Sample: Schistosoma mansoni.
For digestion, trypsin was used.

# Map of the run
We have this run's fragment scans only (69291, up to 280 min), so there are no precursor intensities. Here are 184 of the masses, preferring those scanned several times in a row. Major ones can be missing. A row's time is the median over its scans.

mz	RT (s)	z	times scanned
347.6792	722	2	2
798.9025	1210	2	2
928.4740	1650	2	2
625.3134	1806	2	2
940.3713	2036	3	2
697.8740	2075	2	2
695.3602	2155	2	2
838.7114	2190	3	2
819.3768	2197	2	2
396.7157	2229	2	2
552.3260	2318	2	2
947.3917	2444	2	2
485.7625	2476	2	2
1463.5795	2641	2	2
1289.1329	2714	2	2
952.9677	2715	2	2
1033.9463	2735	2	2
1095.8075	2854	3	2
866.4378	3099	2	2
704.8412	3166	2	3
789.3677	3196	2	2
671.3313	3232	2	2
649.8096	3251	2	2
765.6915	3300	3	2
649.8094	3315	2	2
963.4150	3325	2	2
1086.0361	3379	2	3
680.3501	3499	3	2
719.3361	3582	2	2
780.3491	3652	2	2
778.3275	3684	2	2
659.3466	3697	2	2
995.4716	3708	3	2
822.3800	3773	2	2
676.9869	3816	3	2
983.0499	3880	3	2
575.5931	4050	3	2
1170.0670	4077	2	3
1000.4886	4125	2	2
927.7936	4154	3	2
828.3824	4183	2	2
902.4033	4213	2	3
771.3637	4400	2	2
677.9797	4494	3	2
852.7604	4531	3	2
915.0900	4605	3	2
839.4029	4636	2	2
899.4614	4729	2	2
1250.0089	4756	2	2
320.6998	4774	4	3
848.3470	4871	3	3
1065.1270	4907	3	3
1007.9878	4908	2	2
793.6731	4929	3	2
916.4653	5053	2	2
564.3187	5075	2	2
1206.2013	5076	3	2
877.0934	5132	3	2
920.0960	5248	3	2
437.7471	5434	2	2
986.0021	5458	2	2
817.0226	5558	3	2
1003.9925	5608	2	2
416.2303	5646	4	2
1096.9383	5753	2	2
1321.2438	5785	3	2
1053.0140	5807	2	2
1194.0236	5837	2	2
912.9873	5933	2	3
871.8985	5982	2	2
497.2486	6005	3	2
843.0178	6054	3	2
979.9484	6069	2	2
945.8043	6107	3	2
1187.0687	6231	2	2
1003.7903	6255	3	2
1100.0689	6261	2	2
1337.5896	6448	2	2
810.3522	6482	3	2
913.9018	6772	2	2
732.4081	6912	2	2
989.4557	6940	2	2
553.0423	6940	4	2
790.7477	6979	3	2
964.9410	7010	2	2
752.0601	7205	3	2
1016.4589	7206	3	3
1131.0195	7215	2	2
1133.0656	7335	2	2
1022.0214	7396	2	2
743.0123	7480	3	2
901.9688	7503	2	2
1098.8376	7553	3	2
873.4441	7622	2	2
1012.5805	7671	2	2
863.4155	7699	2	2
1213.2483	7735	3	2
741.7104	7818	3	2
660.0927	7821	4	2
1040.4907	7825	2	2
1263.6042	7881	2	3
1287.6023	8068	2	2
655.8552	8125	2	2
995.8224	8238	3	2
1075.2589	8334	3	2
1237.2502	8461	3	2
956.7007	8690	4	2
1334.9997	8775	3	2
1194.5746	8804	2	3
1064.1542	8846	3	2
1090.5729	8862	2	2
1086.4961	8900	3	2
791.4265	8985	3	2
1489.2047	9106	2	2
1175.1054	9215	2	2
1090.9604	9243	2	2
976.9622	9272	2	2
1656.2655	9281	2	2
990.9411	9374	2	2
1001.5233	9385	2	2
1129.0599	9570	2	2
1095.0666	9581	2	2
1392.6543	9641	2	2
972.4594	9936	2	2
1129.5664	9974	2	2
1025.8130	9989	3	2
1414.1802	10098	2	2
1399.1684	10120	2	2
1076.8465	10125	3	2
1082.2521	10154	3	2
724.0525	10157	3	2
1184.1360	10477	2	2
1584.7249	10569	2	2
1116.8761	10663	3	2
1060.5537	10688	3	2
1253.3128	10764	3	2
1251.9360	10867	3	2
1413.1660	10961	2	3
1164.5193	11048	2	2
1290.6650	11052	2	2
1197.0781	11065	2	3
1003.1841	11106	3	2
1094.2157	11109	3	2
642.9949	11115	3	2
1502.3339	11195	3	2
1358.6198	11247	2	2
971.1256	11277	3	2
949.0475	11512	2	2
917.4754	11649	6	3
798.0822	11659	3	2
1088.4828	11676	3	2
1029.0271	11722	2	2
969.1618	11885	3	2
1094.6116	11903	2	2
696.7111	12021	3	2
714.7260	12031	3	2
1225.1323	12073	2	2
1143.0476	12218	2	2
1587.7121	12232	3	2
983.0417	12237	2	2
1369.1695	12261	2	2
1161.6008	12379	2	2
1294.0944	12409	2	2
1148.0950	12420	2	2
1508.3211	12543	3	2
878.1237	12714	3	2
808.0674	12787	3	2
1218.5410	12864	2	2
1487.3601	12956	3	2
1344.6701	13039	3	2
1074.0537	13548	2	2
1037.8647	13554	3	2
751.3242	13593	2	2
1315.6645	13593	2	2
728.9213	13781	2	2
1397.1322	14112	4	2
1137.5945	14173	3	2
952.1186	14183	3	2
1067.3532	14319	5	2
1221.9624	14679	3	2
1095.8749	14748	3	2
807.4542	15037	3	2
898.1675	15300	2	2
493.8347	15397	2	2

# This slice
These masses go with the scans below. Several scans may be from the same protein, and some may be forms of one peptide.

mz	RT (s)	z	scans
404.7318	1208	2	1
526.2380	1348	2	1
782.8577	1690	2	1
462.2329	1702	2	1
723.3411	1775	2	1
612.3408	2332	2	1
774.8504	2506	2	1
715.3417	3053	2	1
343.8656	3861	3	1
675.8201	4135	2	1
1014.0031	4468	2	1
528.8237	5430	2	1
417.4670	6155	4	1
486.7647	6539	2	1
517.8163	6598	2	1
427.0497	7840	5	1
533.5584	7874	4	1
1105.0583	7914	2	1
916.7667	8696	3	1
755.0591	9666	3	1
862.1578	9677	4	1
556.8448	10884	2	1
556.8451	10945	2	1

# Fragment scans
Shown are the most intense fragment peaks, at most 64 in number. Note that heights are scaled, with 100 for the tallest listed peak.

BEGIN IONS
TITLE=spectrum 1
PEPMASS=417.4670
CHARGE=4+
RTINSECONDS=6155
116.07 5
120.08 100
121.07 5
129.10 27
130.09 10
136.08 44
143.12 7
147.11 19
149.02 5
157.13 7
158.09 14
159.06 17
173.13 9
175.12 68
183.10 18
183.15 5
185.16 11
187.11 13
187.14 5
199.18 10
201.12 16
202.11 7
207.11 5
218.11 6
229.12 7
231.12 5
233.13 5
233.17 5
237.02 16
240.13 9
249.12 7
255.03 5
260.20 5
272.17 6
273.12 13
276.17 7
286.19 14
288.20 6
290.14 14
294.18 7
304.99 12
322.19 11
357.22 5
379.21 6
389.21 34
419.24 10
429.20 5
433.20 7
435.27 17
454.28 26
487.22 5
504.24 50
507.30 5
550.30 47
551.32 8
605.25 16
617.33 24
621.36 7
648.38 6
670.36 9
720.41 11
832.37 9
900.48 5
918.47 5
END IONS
Identified fragments: no assignments
Candidate sequences: no confident match

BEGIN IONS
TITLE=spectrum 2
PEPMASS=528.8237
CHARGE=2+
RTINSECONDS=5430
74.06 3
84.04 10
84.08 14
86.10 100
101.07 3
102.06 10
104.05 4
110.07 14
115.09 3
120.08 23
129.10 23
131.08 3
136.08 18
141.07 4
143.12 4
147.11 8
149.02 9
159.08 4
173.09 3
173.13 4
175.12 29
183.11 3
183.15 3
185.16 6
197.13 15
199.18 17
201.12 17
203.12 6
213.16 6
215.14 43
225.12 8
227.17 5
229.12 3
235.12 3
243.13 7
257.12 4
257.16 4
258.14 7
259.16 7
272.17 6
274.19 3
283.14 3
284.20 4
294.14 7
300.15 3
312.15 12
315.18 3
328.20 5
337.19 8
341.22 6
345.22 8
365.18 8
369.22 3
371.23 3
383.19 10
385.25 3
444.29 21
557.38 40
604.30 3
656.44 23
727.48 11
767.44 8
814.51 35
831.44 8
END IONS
Identified fragments:
175.12: y1
274.19: y2
345.22: y3
444.29: y4
557.38: y5
656.44: y6
727.48: y7
814.51: y8
243.13: b2
257.16: y2-NH3
328.20: y3-NH3
225.12: b2-H2O
312.15: b3-H2O
383.19: b4-H2O
102.06: a1
215.14: a2
131.08: internal-SA-CO
141.07: internal-SA-H2O
159.08: internal-SA
173.13: internal-LS-CO
183.11: internal-LS-H2O
185.16: internal-VI-CO
201.12: internal-LS
213.16: internal-VI
258.14: internal-SAV
284.20: internal-AVI
371.23: internal-LSAV
84.04: imm. E-H2O
86.10: imm. L/I
Candidate sequences:
- ELSAVIVAVR, 99%

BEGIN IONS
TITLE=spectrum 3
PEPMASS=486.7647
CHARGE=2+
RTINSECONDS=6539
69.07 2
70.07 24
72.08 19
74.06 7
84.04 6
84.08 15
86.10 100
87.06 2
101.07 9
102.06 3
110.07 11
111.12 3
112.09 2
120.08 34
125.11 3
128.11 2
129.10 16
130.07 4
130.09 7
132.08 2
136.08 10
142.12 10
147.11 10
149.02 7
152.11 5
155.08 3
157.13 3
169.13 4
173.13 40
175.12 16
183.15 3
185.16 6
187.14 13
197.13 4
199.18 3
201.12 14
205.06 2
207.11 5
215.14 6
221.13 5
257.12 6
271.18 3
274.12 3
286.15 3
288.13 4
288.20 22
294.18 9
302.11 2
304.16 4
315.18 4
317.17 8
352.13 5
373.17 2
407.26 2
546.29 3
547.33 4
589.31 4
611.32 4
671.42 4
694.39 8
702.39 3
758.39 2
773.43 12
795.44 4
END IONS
Identified fragments:
147.11: y1
294.18: y2
407.26: y3
611.32: y5
758.39: y6
215.14: b2
129.10: y1-H2O
130.09: y1-NH3
694.39: y6-CH4SO
795.44: y7-CH4SO
197.13: b2-H2O
187.14: a2
352.13: internal-FGM(ox)
74.06: imm. T
84.08: imm. K-NH3
86.10: imm. L/I
120.08: imm. F
Candidate sequences:
- LTFGM(ox)IFK, 99%

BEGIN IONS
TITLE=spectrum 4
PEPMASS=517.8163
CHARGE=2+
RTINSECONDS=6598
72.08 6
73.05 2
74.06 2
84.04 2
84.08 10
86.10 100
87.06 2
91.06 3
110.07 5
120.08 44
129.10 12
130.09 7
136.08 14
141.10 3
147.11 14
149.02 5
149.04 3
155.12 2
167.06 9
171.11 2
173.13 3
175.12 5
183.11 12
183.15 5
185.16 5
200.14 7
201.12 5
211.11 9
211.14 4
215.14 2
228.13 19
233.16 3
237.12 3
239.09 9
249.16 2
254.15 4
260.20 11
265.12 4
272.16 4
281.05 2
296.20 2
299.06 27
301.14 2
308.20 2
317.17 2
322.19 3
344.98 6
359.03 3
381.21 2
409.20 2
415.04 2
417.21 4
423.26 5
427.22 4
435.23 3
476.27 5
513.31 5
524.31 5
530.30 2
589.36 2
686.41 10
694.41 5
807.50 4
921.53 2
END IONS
Identified fragments:
147.11: y1
260.20: y2
423.26: y3
524.31: y4
694.41: y6
807.50: y7
228.13: b2
129.10: y1-H2O
130.09: y1-NH3
211.11: b2-NH3
381.21: b4-NH3
200.14: a2
171.11: internal-LG
215.14: internal-LT
237.12: internal-TY-CO
254.15: internal-GLT-H2O
265.12: internal-TY
272.16: internal-GLT
435.23: internal-GLTY
74.06: imm. T
84.08: imm. K-NH3
86.10: imm. L/I
87.06: imm. N
136.08: imm. Y
Candidate sequences:
- LNLGLTYLK, 99%

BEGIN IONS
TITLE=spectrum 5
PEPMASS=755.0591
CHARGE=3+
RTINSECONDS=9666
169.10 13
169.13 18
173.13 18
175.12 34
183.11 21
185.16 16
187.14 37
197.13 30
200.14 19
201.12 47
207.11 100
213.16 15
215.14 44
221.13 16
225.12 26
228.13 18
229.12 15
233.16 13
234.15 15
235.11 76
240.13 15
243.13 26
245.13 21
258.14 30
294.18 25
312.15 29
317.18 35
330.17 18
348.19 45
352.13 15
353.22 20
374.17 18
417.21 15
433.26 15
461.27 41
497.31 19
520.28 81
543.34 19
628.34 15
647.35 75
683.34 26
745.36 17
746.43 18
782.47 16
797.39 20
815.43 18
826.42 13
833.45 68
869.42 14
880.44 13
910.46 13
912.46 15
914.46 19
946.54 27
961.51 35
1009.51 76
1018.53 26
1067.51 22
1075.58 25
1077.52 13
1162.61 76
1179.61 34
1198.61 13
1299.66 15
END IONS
Identified fragments:
520.28: y4
683.34: y5
797.39: y6
910.46: y7
1179.61: y10
215.14: b2
826.42: b7
258.14: y2-H2O
197.13: b2-H2O
1162.61: b10-H2O
187.14: a2
Candidate sequences:
- LTFGM(ox)IFKEPATLNYPFEK isolated at M+1, 90%

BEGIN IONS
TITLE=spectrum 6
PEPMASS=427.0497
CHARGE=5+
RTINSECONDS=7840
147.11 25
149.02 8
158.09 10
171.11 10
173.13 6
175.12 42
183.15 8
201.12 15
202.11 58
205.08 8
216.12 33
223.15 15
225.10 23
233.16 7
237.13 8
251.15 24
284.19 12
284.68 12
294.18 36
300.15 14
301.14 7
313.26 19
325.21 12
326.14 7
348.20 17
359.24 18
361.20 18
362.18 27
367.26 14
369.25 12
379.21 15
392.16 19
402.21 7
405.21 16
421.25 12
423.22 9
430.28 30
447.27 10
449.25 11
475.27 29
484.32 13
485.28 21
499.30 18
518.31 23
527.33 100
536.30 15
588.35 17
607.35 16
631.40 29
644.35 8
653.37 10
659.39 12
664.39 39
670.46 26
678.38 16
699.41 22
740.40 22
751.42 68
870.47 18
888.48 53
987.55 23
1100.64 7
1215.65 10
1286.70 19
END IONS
Identified fragments:
175.12: y1
359.24: y3
430.28: y4
527.33: y5
664.39: y6
751.42: y7
251.15: y7^3+
888.48: y8
987.55: y9
1100.64: y10
1215.65: y11
1286.70: y12
607.35: y17^3+
449.25: b4
158.09: y1-NH3
870.47: y8-H2O
294.18: b3-H2O
216.12: b4-H2O^2+
171.11: a2
421.25: a4
225.10: internal-HS
237.13: internal-VH
300.15: internal-IAD
348.20: internal-PLH
518.31: internal-PLHIG
631.40: internal-PLHIGL
Candidate sequences:
- TPLHIGLIADLVHSHPAALR, 99%

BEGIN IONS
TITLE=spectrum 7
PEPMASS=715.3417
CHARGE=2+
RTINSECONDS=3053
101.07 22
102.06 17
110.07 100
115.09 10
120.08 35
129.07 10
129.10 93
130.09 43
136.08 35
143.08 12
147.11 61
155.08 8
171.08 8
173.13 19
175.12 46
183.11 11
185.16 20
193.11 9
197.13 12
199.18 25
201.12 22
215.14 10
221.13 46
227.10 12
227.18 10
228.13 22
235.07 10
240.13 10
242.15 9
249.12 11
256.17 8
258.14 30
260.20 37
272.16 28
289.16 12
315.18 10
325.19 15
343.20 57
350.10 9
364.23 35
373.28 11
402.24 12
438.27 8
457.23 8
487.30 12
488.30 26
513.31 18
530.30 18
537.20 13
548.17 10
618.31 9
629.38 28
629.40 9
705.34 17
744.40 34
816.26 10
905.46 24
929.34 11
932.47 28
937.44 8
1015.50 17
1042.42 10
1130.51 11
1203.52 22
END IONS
Identified fragments:
147.11: y1
1203.52: y9
227.18: b2
364.23: b3
129.10: y1-H2O
130.09: y1-NH3
258.14: y2-NH3
199.18: a2
548.17: internal-C(cam)EEE
101.07: imm. Q
102.06: imm. E
110.07: imm. H
Candidate sequences:
- LLHMC(cam)EEEIQK, 90%
Probably mixed in: M(ox)SDM(ox)GMDVQINR (2+), giving y1 175.12, b2 235.07, y2 289.16, b3 350.10, y3 402.24, y4 530.30, y5 629.38, y6 744.40, y8 932.47

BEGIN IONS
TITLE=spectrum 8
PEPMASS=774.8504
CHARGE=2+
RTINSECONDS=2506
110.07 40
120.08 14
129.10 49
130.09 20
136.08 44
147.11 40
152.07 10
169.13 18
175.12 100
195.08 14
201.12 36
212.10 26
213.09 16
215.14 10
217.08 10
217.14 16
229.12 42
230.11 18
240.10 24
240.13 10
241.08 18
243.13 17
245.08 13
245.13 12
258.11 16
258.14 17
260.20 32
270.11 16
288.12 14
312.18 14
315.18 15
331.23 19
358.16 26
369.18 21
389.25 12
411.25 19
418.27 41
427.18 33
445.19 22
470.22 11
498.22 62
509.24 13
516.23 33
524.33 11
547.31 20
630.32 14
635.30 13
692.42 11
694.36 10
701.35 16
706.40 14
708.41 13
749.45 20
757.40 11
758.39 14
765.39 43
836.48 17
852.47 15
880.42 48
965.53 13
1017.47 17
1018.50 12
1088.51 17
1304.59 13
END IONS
Identified fragments:
175.12: y1
694.36: y5
765.39: y6
880.42: y7
1017.47: y8
509.24: y8^2+
1088.51: y9
1304.59: y11
245.13: b2
217.14: a2
270.11: internal-SEA-H2O
288.12: internal-SEA
110.07: imm. H
136.08: imm. Y
Candidate sequences:
- IMSEAHDAVEYQR, 90%

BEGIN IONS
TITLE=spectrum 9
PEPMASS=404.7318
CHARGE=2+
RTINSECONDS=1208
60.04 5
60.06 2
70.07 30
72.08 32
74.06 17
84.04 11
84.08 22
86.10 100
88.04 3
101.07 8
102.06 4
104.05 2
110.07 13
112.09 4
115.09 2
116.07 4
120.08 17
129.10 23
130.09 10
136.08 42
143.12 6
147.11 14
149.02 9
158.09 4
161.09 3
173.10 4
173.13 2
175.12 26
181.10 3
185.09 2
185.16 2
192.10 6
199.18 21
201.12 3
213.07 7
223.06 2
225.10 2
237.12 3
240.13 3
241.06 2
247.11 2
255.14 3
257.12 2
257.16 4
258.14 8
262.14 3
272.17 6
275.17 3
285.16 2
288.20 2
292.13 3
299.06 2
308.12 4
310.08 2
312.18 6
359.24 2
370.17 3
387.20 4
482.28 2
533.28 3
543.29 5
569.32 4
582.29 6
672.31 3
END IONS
Identified fragments:
147.11: y1
275.17: y2
582.29: y5
129.10: y1-H2O
130.09: y1-NH3
257.16: y2-H2O
258.14: y2-NH3
199.18: a2
308.12: internal-SGY
60.04: imm. S
84.04: imm. Q-NH3
84.08: imm. K-NH3
86.10: imm. L/I
101.07: imm. Q
136.08: imm. Y
Candidate sequences:
- LISGYQK, 95%

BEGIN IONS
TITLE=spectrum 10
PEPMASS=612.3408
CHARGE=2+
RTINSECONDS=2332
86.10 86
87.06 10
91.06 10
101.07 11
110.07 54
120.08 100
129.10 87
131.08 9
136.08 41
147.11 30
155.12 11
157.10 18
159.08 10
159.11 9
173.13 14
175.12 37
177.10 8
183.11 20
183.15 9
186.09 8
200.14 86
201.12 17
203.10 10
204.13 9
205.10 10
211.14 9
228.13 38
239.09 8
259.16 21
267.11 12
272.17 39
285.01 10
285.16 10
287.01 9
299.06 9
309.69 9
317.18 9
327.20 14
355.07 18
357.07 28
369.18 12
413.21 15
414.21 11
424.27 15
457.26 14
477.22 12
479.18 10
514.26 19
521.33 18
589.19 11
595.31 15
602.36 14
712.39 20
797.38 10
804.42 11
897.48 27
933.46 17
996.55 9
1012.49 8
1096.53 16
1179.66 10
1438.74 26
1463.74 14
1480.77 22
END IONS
Identified fragments:
147.11: y1
413.21: y3
514.26: y4
712.39: y6
897.48: y8
996.55: y9
228.13: b2
327.20: b3
129.10: y1-H2O
87.06: a1
200.14: a2
285.16: internal-VGQ
86.10: imm. L/I
101.07: imm. Q
110.07: imm. H
Candidate sequences:
- NLVGQVVTHEK, 99%

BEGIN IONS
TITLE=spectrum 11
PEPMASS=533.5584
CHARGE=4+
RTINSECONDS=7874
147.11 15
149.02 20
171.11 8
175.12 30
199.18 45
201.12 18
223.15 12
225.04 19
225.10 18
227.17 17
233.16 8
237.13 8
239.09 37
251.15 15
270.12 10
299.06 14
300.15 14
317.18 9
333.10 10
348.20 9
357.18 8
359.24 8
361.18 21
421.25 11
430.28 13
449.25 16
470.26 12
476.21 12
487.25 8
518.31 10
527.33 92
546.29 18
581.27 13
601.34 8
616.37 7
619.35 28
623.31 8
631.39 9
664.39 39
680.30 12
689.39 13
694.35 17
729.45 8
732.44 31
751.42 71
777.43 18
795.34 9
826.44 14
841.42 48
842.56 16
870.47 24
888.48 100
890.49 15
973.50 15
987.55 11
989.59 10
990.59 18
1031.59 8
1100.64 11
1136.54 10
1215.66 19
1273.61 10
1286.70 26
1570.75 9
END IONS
The same neutral mass as scan 6, at another charge. The peaks in common include scan 6's y5, y6, y7, y8, y9, y10, y11 and y12.
Identified fragments:
175.12: y1
359.24: y3
430.28: y4
527.33: y5
664.39: y6
751.42: y7
888.48: y8
987.55: y9
1100.64: y10
1215.66: y11
1286.70: y12
449.25: b4
619.35: b6
732.44: b7
1031.59: b10
870.47: y8-H2O
171.11: a2
421.25: a4
199.18: internal-LI-CO
223.15: internal-LH-CO
225.10: internal-HS
227.17: internal-LI
237.13: internal-VH
251.15: internal-LH
300.15: internal-IAD
348.20: internal-PLH
518.31: internal-PLHIG
631.39: internal-PLHIGL
Candidate sequences:
- TPLHIGLIADLVHSHPAALR, 99%

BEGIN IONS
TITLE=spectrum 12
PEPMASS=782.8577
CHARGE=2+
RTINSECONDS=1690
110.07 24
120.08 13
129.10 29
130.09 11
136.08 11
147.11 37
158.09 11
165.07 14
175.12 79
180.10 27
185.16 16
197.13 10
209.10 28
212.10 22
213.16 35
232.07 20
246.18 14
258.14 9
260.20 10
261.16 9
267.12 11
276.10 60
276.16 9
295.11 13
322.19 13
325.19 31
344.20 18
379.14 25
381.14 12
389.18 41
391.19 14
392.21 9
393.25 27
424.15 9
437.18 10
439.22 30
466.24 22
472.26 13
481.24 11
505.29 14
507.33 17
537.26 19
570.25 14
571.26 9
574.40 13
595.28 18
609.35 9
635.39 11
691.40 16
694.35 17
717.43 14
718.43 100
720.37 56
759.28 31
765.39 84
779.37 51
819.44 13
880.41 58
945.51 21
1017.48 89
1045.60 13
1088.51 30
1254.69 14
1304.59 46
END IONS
Relative to scan 8, the neutral mass is about 16.01 Da heavier. The peaks in common include scan 8's y1, y5, y6, y7, y8, y9 and y11.
Identified fragments:
175.12: y1
466.24: y3
595.28: y4
694.35: y5
765.39: y6
880.41: y7
1017.48: y8
1088.51: y9
1304.59: y11
158.09: y1-NH3
197.13: b2-CH4SO
110.07: imm. H
136.08: imm. Y
Candidate sequences:
- IM(ox)SEAHDAVEYQR, 99%

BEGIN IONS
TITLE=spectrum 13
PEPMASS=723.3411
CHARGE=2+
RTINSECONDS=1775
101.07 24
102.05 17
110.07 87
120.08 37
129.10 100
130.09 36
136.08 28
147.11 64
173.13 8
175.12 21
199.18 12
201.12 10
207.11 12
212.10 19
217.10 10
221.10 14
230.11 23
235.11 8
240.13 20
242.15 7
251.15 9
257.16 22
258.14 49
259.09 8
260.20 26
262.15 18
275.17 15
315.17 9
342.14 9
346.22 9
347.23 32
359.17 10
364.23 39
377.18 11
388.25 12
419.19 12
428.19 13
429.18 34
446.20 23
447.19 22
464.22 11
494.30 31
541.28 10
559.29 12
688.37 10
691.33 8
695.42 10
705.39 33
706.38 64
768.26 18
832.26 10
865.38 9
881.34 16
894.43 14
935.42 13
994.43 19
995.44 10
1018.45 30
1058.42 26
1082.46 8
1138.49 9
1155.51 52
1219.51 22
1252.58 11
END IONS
Against scan 7, this peptide measures about 16.00 Da heavier. Shared peaks include that scan's b3 and y1. Shifted by that mass: scan 7's y9 to 1219.51.
Identified fragments:
147.11: y1
275.17: y2
388.25: y3
935.42: y7
1219.51: y9
364.23: b3
1058.42: b8
129.10: y1-H2O
130.09: y1-NH3
257.16: y2-H2O
258.14: y2-NH3
1018.45: y8-CH4SO
1155.51: y9-CH4SO
346.22: b3-H2O
865.38: b7-CH4SO
994.43: b8-CH4SO
199.18: a2
102.05: imm. E
110.07: imm. H
Candidate sequences:
- LLHM(ox)C(cam)EEEIQK, 99%

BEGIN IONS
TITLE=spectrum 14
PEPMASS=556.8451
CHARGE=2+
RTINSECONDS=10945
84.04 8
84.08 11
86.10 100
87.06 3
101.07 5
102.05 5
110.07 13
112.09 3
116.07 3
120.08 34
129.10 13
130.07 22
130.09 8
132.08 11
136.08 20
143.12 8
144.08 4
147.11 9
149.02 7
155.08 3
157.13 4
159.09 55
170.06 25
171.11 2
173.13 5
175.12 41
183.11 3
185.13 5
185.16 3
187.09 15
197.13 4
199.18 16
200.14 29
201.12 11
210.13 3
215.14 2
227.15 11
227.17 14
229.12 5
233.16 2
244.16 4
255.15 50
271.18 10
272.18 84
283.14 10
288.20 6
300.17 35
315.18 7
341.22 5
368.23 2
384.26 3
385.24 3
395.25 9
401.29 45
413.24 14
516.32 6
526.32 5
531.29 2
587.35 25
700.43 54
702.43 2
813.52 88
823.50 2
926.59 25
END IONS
Identified fragments:
175.12: y1
288.20: y2
401.29: y3
516.32: y4
587.35: y5
700.43: y6
813.52: y7
926.59: y8
300.17: b2
271.18: y2-NH3
384.26: y3-NH3
395.25: b3-H2O
272.18: a2
157.13: internal-LA-CO
185.13: internal-LA
199.18: internal-LI-CO
201.12: internal-DI-CO
227.17: internal-LI
229.12: internal-DI
413.24: internal-ILAD
86.10: imm. L/I
112.09: imm. R-NH3
159.09: imm. W
Candidate sequences:
- WLILADILR, 99%

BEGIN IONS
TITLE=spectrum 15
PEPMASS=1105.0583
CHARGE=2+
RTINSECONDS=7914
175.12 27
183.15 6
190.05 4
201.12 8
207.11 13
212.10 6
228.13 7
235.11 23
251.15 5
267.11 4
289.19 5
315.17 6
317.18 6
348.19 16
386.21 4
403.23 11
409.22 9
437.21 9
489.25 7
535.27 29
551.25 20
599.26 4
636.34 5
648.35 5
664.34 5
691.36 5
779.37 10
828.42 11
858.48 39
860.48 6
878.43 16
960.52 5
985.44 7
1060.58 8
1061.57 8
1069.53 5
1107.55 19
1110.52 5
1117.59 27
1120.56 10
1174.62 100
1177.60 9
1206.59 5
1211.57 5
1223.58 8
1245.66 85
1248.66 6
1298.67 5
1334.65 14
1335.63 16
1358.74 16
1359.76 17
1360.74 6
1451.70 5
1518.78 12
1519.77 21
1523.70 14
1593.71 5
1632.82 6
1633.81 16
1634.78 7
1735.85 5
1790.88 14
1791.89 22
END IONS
Identified fragments:
175.12: y1
535.27: y4
648.35: y5
858.48: y7
1060.58: y9
1117.59: y10
1174.62: y11
1245.66: y12
1358.74: y13
1518.78: y14
1632.82: y15
1790.88: y17
1069.53: y20^2+
235.11: b2
348.19: b3
207.11: a2
1791.89: y17 iso1
Candidate sequences:
- AYIAGTNC(cam)LAGGTTPLLTC(cam)VR, 99%

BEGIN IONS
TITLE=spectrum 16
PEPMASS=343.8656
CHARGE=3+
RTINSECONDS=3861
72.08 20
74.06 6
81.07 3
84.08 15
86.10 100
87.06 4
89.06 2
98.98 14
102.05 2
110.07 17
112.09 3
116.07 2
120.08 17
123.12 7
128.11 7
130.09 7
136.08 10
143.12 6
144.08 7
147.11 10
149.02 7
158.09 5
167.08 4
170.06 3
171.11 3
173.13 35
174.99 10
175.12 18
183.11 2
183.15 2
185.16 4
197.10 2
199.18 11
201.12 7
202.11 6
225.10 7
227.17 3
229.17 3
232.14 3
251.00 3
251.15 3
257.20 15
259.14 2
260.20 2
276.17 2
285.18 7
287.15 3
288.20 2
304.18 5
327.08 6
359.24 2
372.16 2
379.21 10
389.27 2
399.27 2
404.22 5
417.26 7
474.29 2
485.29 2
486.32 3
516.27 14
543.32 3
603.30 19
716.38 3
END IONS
Identified fragments:
175.12: y1
232.14: y2
379.21: y3
516.27: y4
603.30: y5
716.38: y6
201.12: b2
158.09: y1-NH3
183.11: b2-H2O
173.13: a2
197.10: internal-SH-CO
199.18: internal-IL-CO
225.10: internal-SH
227.17: internal-IL
372.16: internal-SHF
86.10: imm. L/I
110.07: imm. H
112.09: imm. R-NH3
120.08: imm. F
Candidate sequences:
- SILLSHFGR, 99%

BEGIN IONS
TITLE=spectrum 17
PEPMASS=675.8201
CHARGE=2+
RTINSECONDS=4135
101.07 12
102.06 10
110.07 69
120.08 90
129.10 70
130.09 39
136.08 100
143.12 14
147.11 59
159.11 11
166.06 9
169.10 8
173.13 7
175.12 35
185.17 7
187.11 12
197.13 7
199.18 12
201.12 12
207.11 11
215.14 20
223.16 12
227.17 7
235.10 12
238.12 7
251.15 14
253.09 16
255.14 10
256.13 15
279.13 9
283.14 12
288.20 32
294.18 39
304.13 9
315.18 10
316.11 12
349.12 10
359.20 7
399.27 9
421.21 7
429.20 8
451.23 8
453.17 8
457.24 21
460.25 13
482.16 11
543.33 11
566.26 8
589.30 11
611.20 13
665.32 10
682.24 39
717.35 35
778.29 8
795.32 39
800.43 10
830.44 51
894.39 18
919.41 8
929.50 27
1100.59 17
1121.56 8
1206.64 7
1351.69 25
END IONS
Identified fragments:
147.11: y1
294.18: y2
457.24: y3
1121.56: y9
482.16: b4
611.20: b5
682.24: b6
795.32: b7
894.39: b8
129.10: y1-H2O
130.09: y1-NH3
349.12: b3-H2O
778.29: b7-NH3
253.09: internal-DH
316.11: internal-DEA
429.20: internal-DEAL
453.17: internal-HDEA
102.06: imm. E
110.07: imm. H
120.08: imm. F
136.08: imm. Y
Candidate sequences:
- NDHDEALVYFK, 99%
Probably mixed in: VSSFVIQETSPR (2+), giving y1 175.12, b2 187.11, y3 359.20, b4 421.21, y4 460.25, y6 717.35, y7 830.44, y8 929.50

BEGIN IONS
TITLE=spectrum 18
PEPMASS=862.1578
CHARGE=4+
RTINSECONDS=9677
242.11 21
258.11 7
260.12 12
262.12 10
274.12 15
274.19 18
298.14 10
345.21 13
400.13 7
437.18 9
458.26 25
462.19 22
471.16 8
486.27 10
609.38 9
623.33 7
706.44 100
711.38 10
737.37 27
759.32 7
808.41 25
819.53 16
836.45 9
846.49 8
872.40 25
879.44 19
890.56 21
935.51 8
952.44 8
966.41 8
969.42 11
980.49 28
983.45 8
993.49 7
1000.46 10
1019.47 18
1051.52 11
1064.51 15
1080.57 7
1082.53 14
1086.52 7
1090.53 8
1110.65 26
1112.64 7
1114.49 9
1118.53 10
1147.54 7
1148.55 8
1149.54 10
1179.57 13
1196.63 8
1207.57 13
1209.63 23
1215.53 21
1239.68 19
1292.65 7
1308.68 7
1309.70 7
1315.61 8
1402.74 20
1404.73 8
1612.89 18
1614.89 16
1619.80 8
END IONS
Identified fragments: no assignments
Candidate sequences: unassigned

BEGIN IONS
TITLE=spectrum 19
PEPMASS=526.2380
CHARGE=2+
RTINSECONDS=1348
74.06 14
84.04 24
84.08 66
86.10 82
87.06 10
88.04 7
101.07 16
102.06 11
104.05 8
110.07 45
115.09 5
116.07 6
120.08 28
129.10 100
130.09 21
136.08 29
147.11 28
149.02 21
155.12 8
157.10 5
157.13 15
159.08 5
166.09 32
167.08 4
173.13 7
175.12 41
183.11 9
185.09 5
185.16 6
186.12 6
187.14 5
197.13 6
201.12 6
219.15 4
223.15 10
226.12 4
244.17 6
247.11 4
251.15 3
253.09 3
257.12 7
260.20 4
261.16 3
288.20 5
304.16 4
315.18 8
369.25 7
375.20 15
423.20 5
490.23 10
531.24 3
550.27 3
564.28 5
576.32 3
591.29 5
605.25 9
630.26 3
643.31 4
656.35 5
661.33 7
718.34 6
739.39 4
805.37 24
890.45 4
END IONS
Identified fragments:
175.12: y1
304.16: y2
375.20: y3
490.23: y4
605.25: y5
718.34: y6
805.37: y7
247.11: b2
183.11: b2-CH4SO
84.04: imm. E-H2O
86.10: imm. L/I
88.04: imm. D
102.06: imm. E
104.05: imm. M
Candidate sequences:
- VM(ox)SLDDAER, 99%

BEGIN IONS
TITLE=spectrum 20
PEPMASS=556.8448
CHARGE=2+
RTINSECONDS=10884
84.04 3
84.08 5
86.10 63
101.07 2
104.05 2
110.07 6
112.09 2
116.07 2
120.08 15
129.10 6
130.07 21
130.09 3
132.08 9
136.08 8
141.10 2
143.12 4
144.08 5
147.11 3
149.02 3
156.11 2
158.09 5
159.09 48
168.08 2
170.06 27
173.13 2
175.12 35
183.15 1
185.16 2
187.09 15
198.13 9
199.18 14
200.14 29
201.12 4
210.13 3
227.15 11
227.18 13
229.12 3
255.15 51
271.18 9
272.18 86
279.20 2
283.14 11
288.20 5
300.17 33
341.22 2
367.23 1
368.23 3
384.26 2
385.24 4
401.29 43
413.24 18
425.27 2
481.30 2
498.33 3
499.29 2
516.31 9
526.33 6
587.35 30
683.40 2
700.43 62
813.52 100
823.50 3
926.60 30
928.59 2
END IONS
The same precursor as scan 14. Recurring here: scan 14's y1, y2, y3, y4, y5, y6, y7 and y8.
Identified fragments:
175.12: y1
288.20: y2
401.29: y3
516.31: y4
587.35: y5
700.43: y6
813.52: y7
926.60: y8
300.17: b2
158.09: y1-NH3
271.18: y2-NH3
384.26: y3-NH3
499.29: y4-NH3
683.40: y6-NH3
272.18: a2
199.18: internal-LI-CO
201.12: internal-DI-CO
227.18: internal-LI
229.12: internal-DI
413.24: internal-ILAD
86.10: imm. L/I
112.09: imm. R-NH3
159.09: imm. W
Candidate sequences:
- WLILADILR, 99%

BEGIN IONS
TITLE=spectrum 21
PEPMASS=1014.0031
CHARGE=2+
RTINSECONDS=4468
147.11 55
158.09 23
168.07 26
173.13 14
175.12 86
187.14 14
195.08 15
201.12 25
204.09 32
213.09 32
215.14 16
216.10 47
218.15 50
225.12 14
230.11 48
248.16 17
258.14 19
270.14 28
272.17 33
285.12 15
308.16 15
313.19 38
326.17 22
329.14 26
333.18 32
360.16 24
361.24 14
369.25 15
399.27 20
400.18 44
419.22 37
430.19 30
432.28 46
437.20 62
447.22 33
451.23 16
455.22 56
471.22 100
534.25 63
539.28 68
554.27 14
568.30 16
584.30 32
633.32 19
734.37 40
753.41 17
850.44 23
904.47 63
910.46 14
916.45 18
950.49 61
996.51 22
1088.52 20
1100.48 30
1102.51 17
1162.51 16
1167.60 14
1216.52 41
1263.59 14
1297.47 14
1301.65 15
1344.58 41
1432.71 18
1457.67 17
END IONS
Identified fragments:
147.11: y1
248.16: y2
539.28: y4
753.41: y6
201.12: b2
270.14: b3-H2O
173.13: a2
Candidate sequences:
- LSSTNSNTNQLNTLYQTK, 75%
- another sequence or form, 25%

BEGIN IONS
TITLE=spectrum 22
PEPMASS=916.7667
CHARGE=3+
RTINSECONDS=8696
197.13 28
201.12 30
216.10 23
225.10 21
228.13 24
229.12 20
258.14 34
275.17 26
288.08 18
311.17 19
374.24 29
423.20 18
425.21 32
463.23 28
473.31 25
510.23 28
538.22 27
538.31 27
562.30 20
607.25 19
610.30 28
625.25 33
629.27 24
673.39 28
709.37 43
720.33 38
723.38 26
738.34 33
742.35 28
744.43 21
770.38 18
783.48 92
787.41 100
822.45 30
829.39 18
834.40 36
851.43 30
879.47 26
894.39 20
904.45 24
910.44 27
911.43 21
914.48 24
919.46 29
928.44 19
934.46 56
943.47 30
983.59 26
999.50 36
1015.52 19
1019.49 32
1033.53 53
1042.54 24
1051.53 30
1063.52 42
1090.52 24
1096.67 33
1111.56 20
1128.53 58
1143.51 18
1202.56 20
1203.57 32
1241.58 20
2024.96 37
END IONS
Identified fragments:
275.17: y2
374.24: y3
473.31: y4
673.39: y6
744.43: y7
904.45: y8
1019.49: y9
1090.52: y10
197.13: b2
562.30: b5
709.37: b6
822.45: b7
879.47: b8
1042.54: b9
1202.56: b10
258.14: y2-NH3
463.23: internal-PDLH
610.30: internal-PDLHF
723.38: internal-PDLHFI
Candidate sequences:
- VPDLHFIGYC(cam)VENNADC(cam)AAEVVQK, 99%

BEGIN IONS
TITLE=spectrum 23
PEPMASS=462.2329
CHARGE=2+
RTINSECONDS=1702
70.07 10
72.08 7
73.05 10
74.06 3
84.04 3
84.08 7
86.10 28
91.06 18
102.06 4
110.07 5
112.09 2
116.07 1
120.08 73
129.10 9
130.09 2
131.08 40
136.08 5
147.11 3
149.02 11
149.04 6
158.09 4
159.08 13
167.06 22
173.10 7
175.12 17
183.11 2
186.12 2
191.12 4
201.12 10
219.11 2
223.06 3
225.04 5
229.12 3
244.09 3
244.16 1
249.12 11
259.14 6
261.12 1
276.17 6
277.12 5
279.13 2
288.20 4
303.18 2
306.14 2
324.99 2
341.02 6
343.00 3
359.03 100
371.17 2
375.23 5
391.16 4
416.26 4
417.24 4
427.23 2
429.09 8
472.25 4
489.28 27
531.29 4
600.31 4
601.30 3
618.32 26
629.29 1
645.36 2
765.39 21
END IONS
Identified fragments:
175.12: y1
276.17: y2
375.23: y3
489.28: y4
618.32: y5
765.39: y6
159.08: b2
306.14: b3
158.09: y1-NH3
259.14: y2-NH3
472.25: y4-NH3
600.31: y5-H2O
601.30: y5-NH3
131.08: a2
183.11: internal-VT-H2O
191.12: internal-AF-CO
201.12: internal-VT
219.11: internal-AF
244.09: internal-EN
249.12: internal-FE-CO
277.12: internal-FE
391.16: internal-FEN
72.08: imm. V
74.06: imm. T
84.04: imm. E-H2O
102.06: imm. E
112.09: imm. R-NH3
120.08: imm. F
Candidate sequences:
- SAFENVTR, 99%

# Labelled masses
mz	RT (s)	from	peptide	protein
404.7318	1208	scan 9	LISGYQK	N-acetylglucosamine-6-phosphate deacetylase (G4LVB5)
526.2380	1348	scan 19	VM(ox)SLDDAER	Snf7-related (G4VK08)
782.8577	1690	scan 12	IM(ox)SEAHDAVEYQR	Snf7-related (G4VK08)
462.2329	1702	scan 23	SAFENVTR	Putative nadh-ubiquinone oxidoreductase 1, chain (G4VRD9)
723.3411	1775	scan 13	LLHM(ox)C(cam)EEEIQK	peptidylprolyl isomerase (G4VD59)
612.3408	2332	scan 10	NLVGQVVTHEK	Nicotinamide phosphoribosyltransferase (G4VE80)
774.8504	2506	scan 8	IMSEAHDAVEYQR	Snf7-related (G4VK08)
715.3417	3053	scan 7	LLHMC(cam)EEEIQK	peptidylprolyl isomerase (G4VD59)
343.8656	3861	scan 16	SILLSHFGR	Nicotinamide phosphoribosyltransferase (G4VE80)
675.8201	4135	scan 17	NDHDEALVYFK	peptidylprolyl isomerase (G4VD59)
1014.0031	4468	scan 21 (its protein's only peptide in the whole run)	LSSTNSNTNQLNTLYQTK (uncertain)	Putative wnt inhibitor frzb2 (A0A5K4EF01), if the peptide is right (rests on one peptide)
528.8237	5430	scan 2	ELSAVIVAVR	peptidylprolyl isomerase (G4VD59)
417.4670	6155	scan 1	no label	-
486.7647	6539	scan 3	LTFGM(ox)IFK	Putative nadh-ubiquinone oxidoreductase 1, chain (G4VRD9)
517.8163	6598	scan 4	LNLGLTYLK	peptidylprolyl isomerase (G4VD59)
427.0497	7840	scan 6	TPLHIGLIADLVHSHPAALR	N-acetylglucosamine-6-phosphate deacetylase (G4LVB5)
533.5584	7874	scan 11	TPLHIGLIADLVHSHPAALR	N-acetylglucosamine-6-phosphate deacetylase (G4LVB5)
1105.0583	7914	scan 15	AYIAGTNC(cam)LAGGTTPLLTC(cam)VR	N-acetylglucosamine-6-phosphate deacetylase (G4LVB5)
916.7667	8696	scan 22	VPDLHFIGYC(cam)VENNADC(cam)AAEVVQK	UDP-N-acetylglucosamine diphosphorylase (A0A3Q0KF45)
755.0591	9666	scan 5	LTFGM(ox)IFKEPATLNYPFEK isolated at M+1	Putative nadh-ubiquinone oxidoreductase 1, chain (G4VRD9)
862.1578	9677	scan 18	no label	-
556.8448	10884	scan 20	WLILADILR	Putative nadh-ubiquinone oxidoreductase 1, chain (G4VRD9)
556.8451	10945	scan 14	WLILADILR	Putative nadh-ubiquinone oxidoreductase 1, chain (G4VRD9)

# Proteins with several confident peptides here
- Scans 2, 4, 7, 13 and 17: 4 peptides of peptidylprolyl isomerase (G4VD59). These scans cover residues 301-319, 355-365 and 380-390 of its 430 residues.
- Scans 3, 5, 14, 20 and 23: 4 peptides of Putative nadh-ubiquinone oxidoreductase 1, chain (G4VRD9). These scans cover residues 46-62 and 66-84 of its 206 residues.
- Scans 6, 9, 11 and 15: 3 peptides of N-acetylglucosamine-6-phosphate deacetylase (G4LVB5). These scans cover residues 122-128, 258-277 and 318-338 of its 454 residues.
- Scans 8, 12 and 19: 2 peptides of Snf7-related (G4VK08). These scans cover residues 118-139 of its 205 residues.
- Scans 10 and 16: 2 peptides of Nicotinamide phosphoribosyltransferase (G4VE80). These scans cover residues 61-71 and 77-85 of its 472 residues.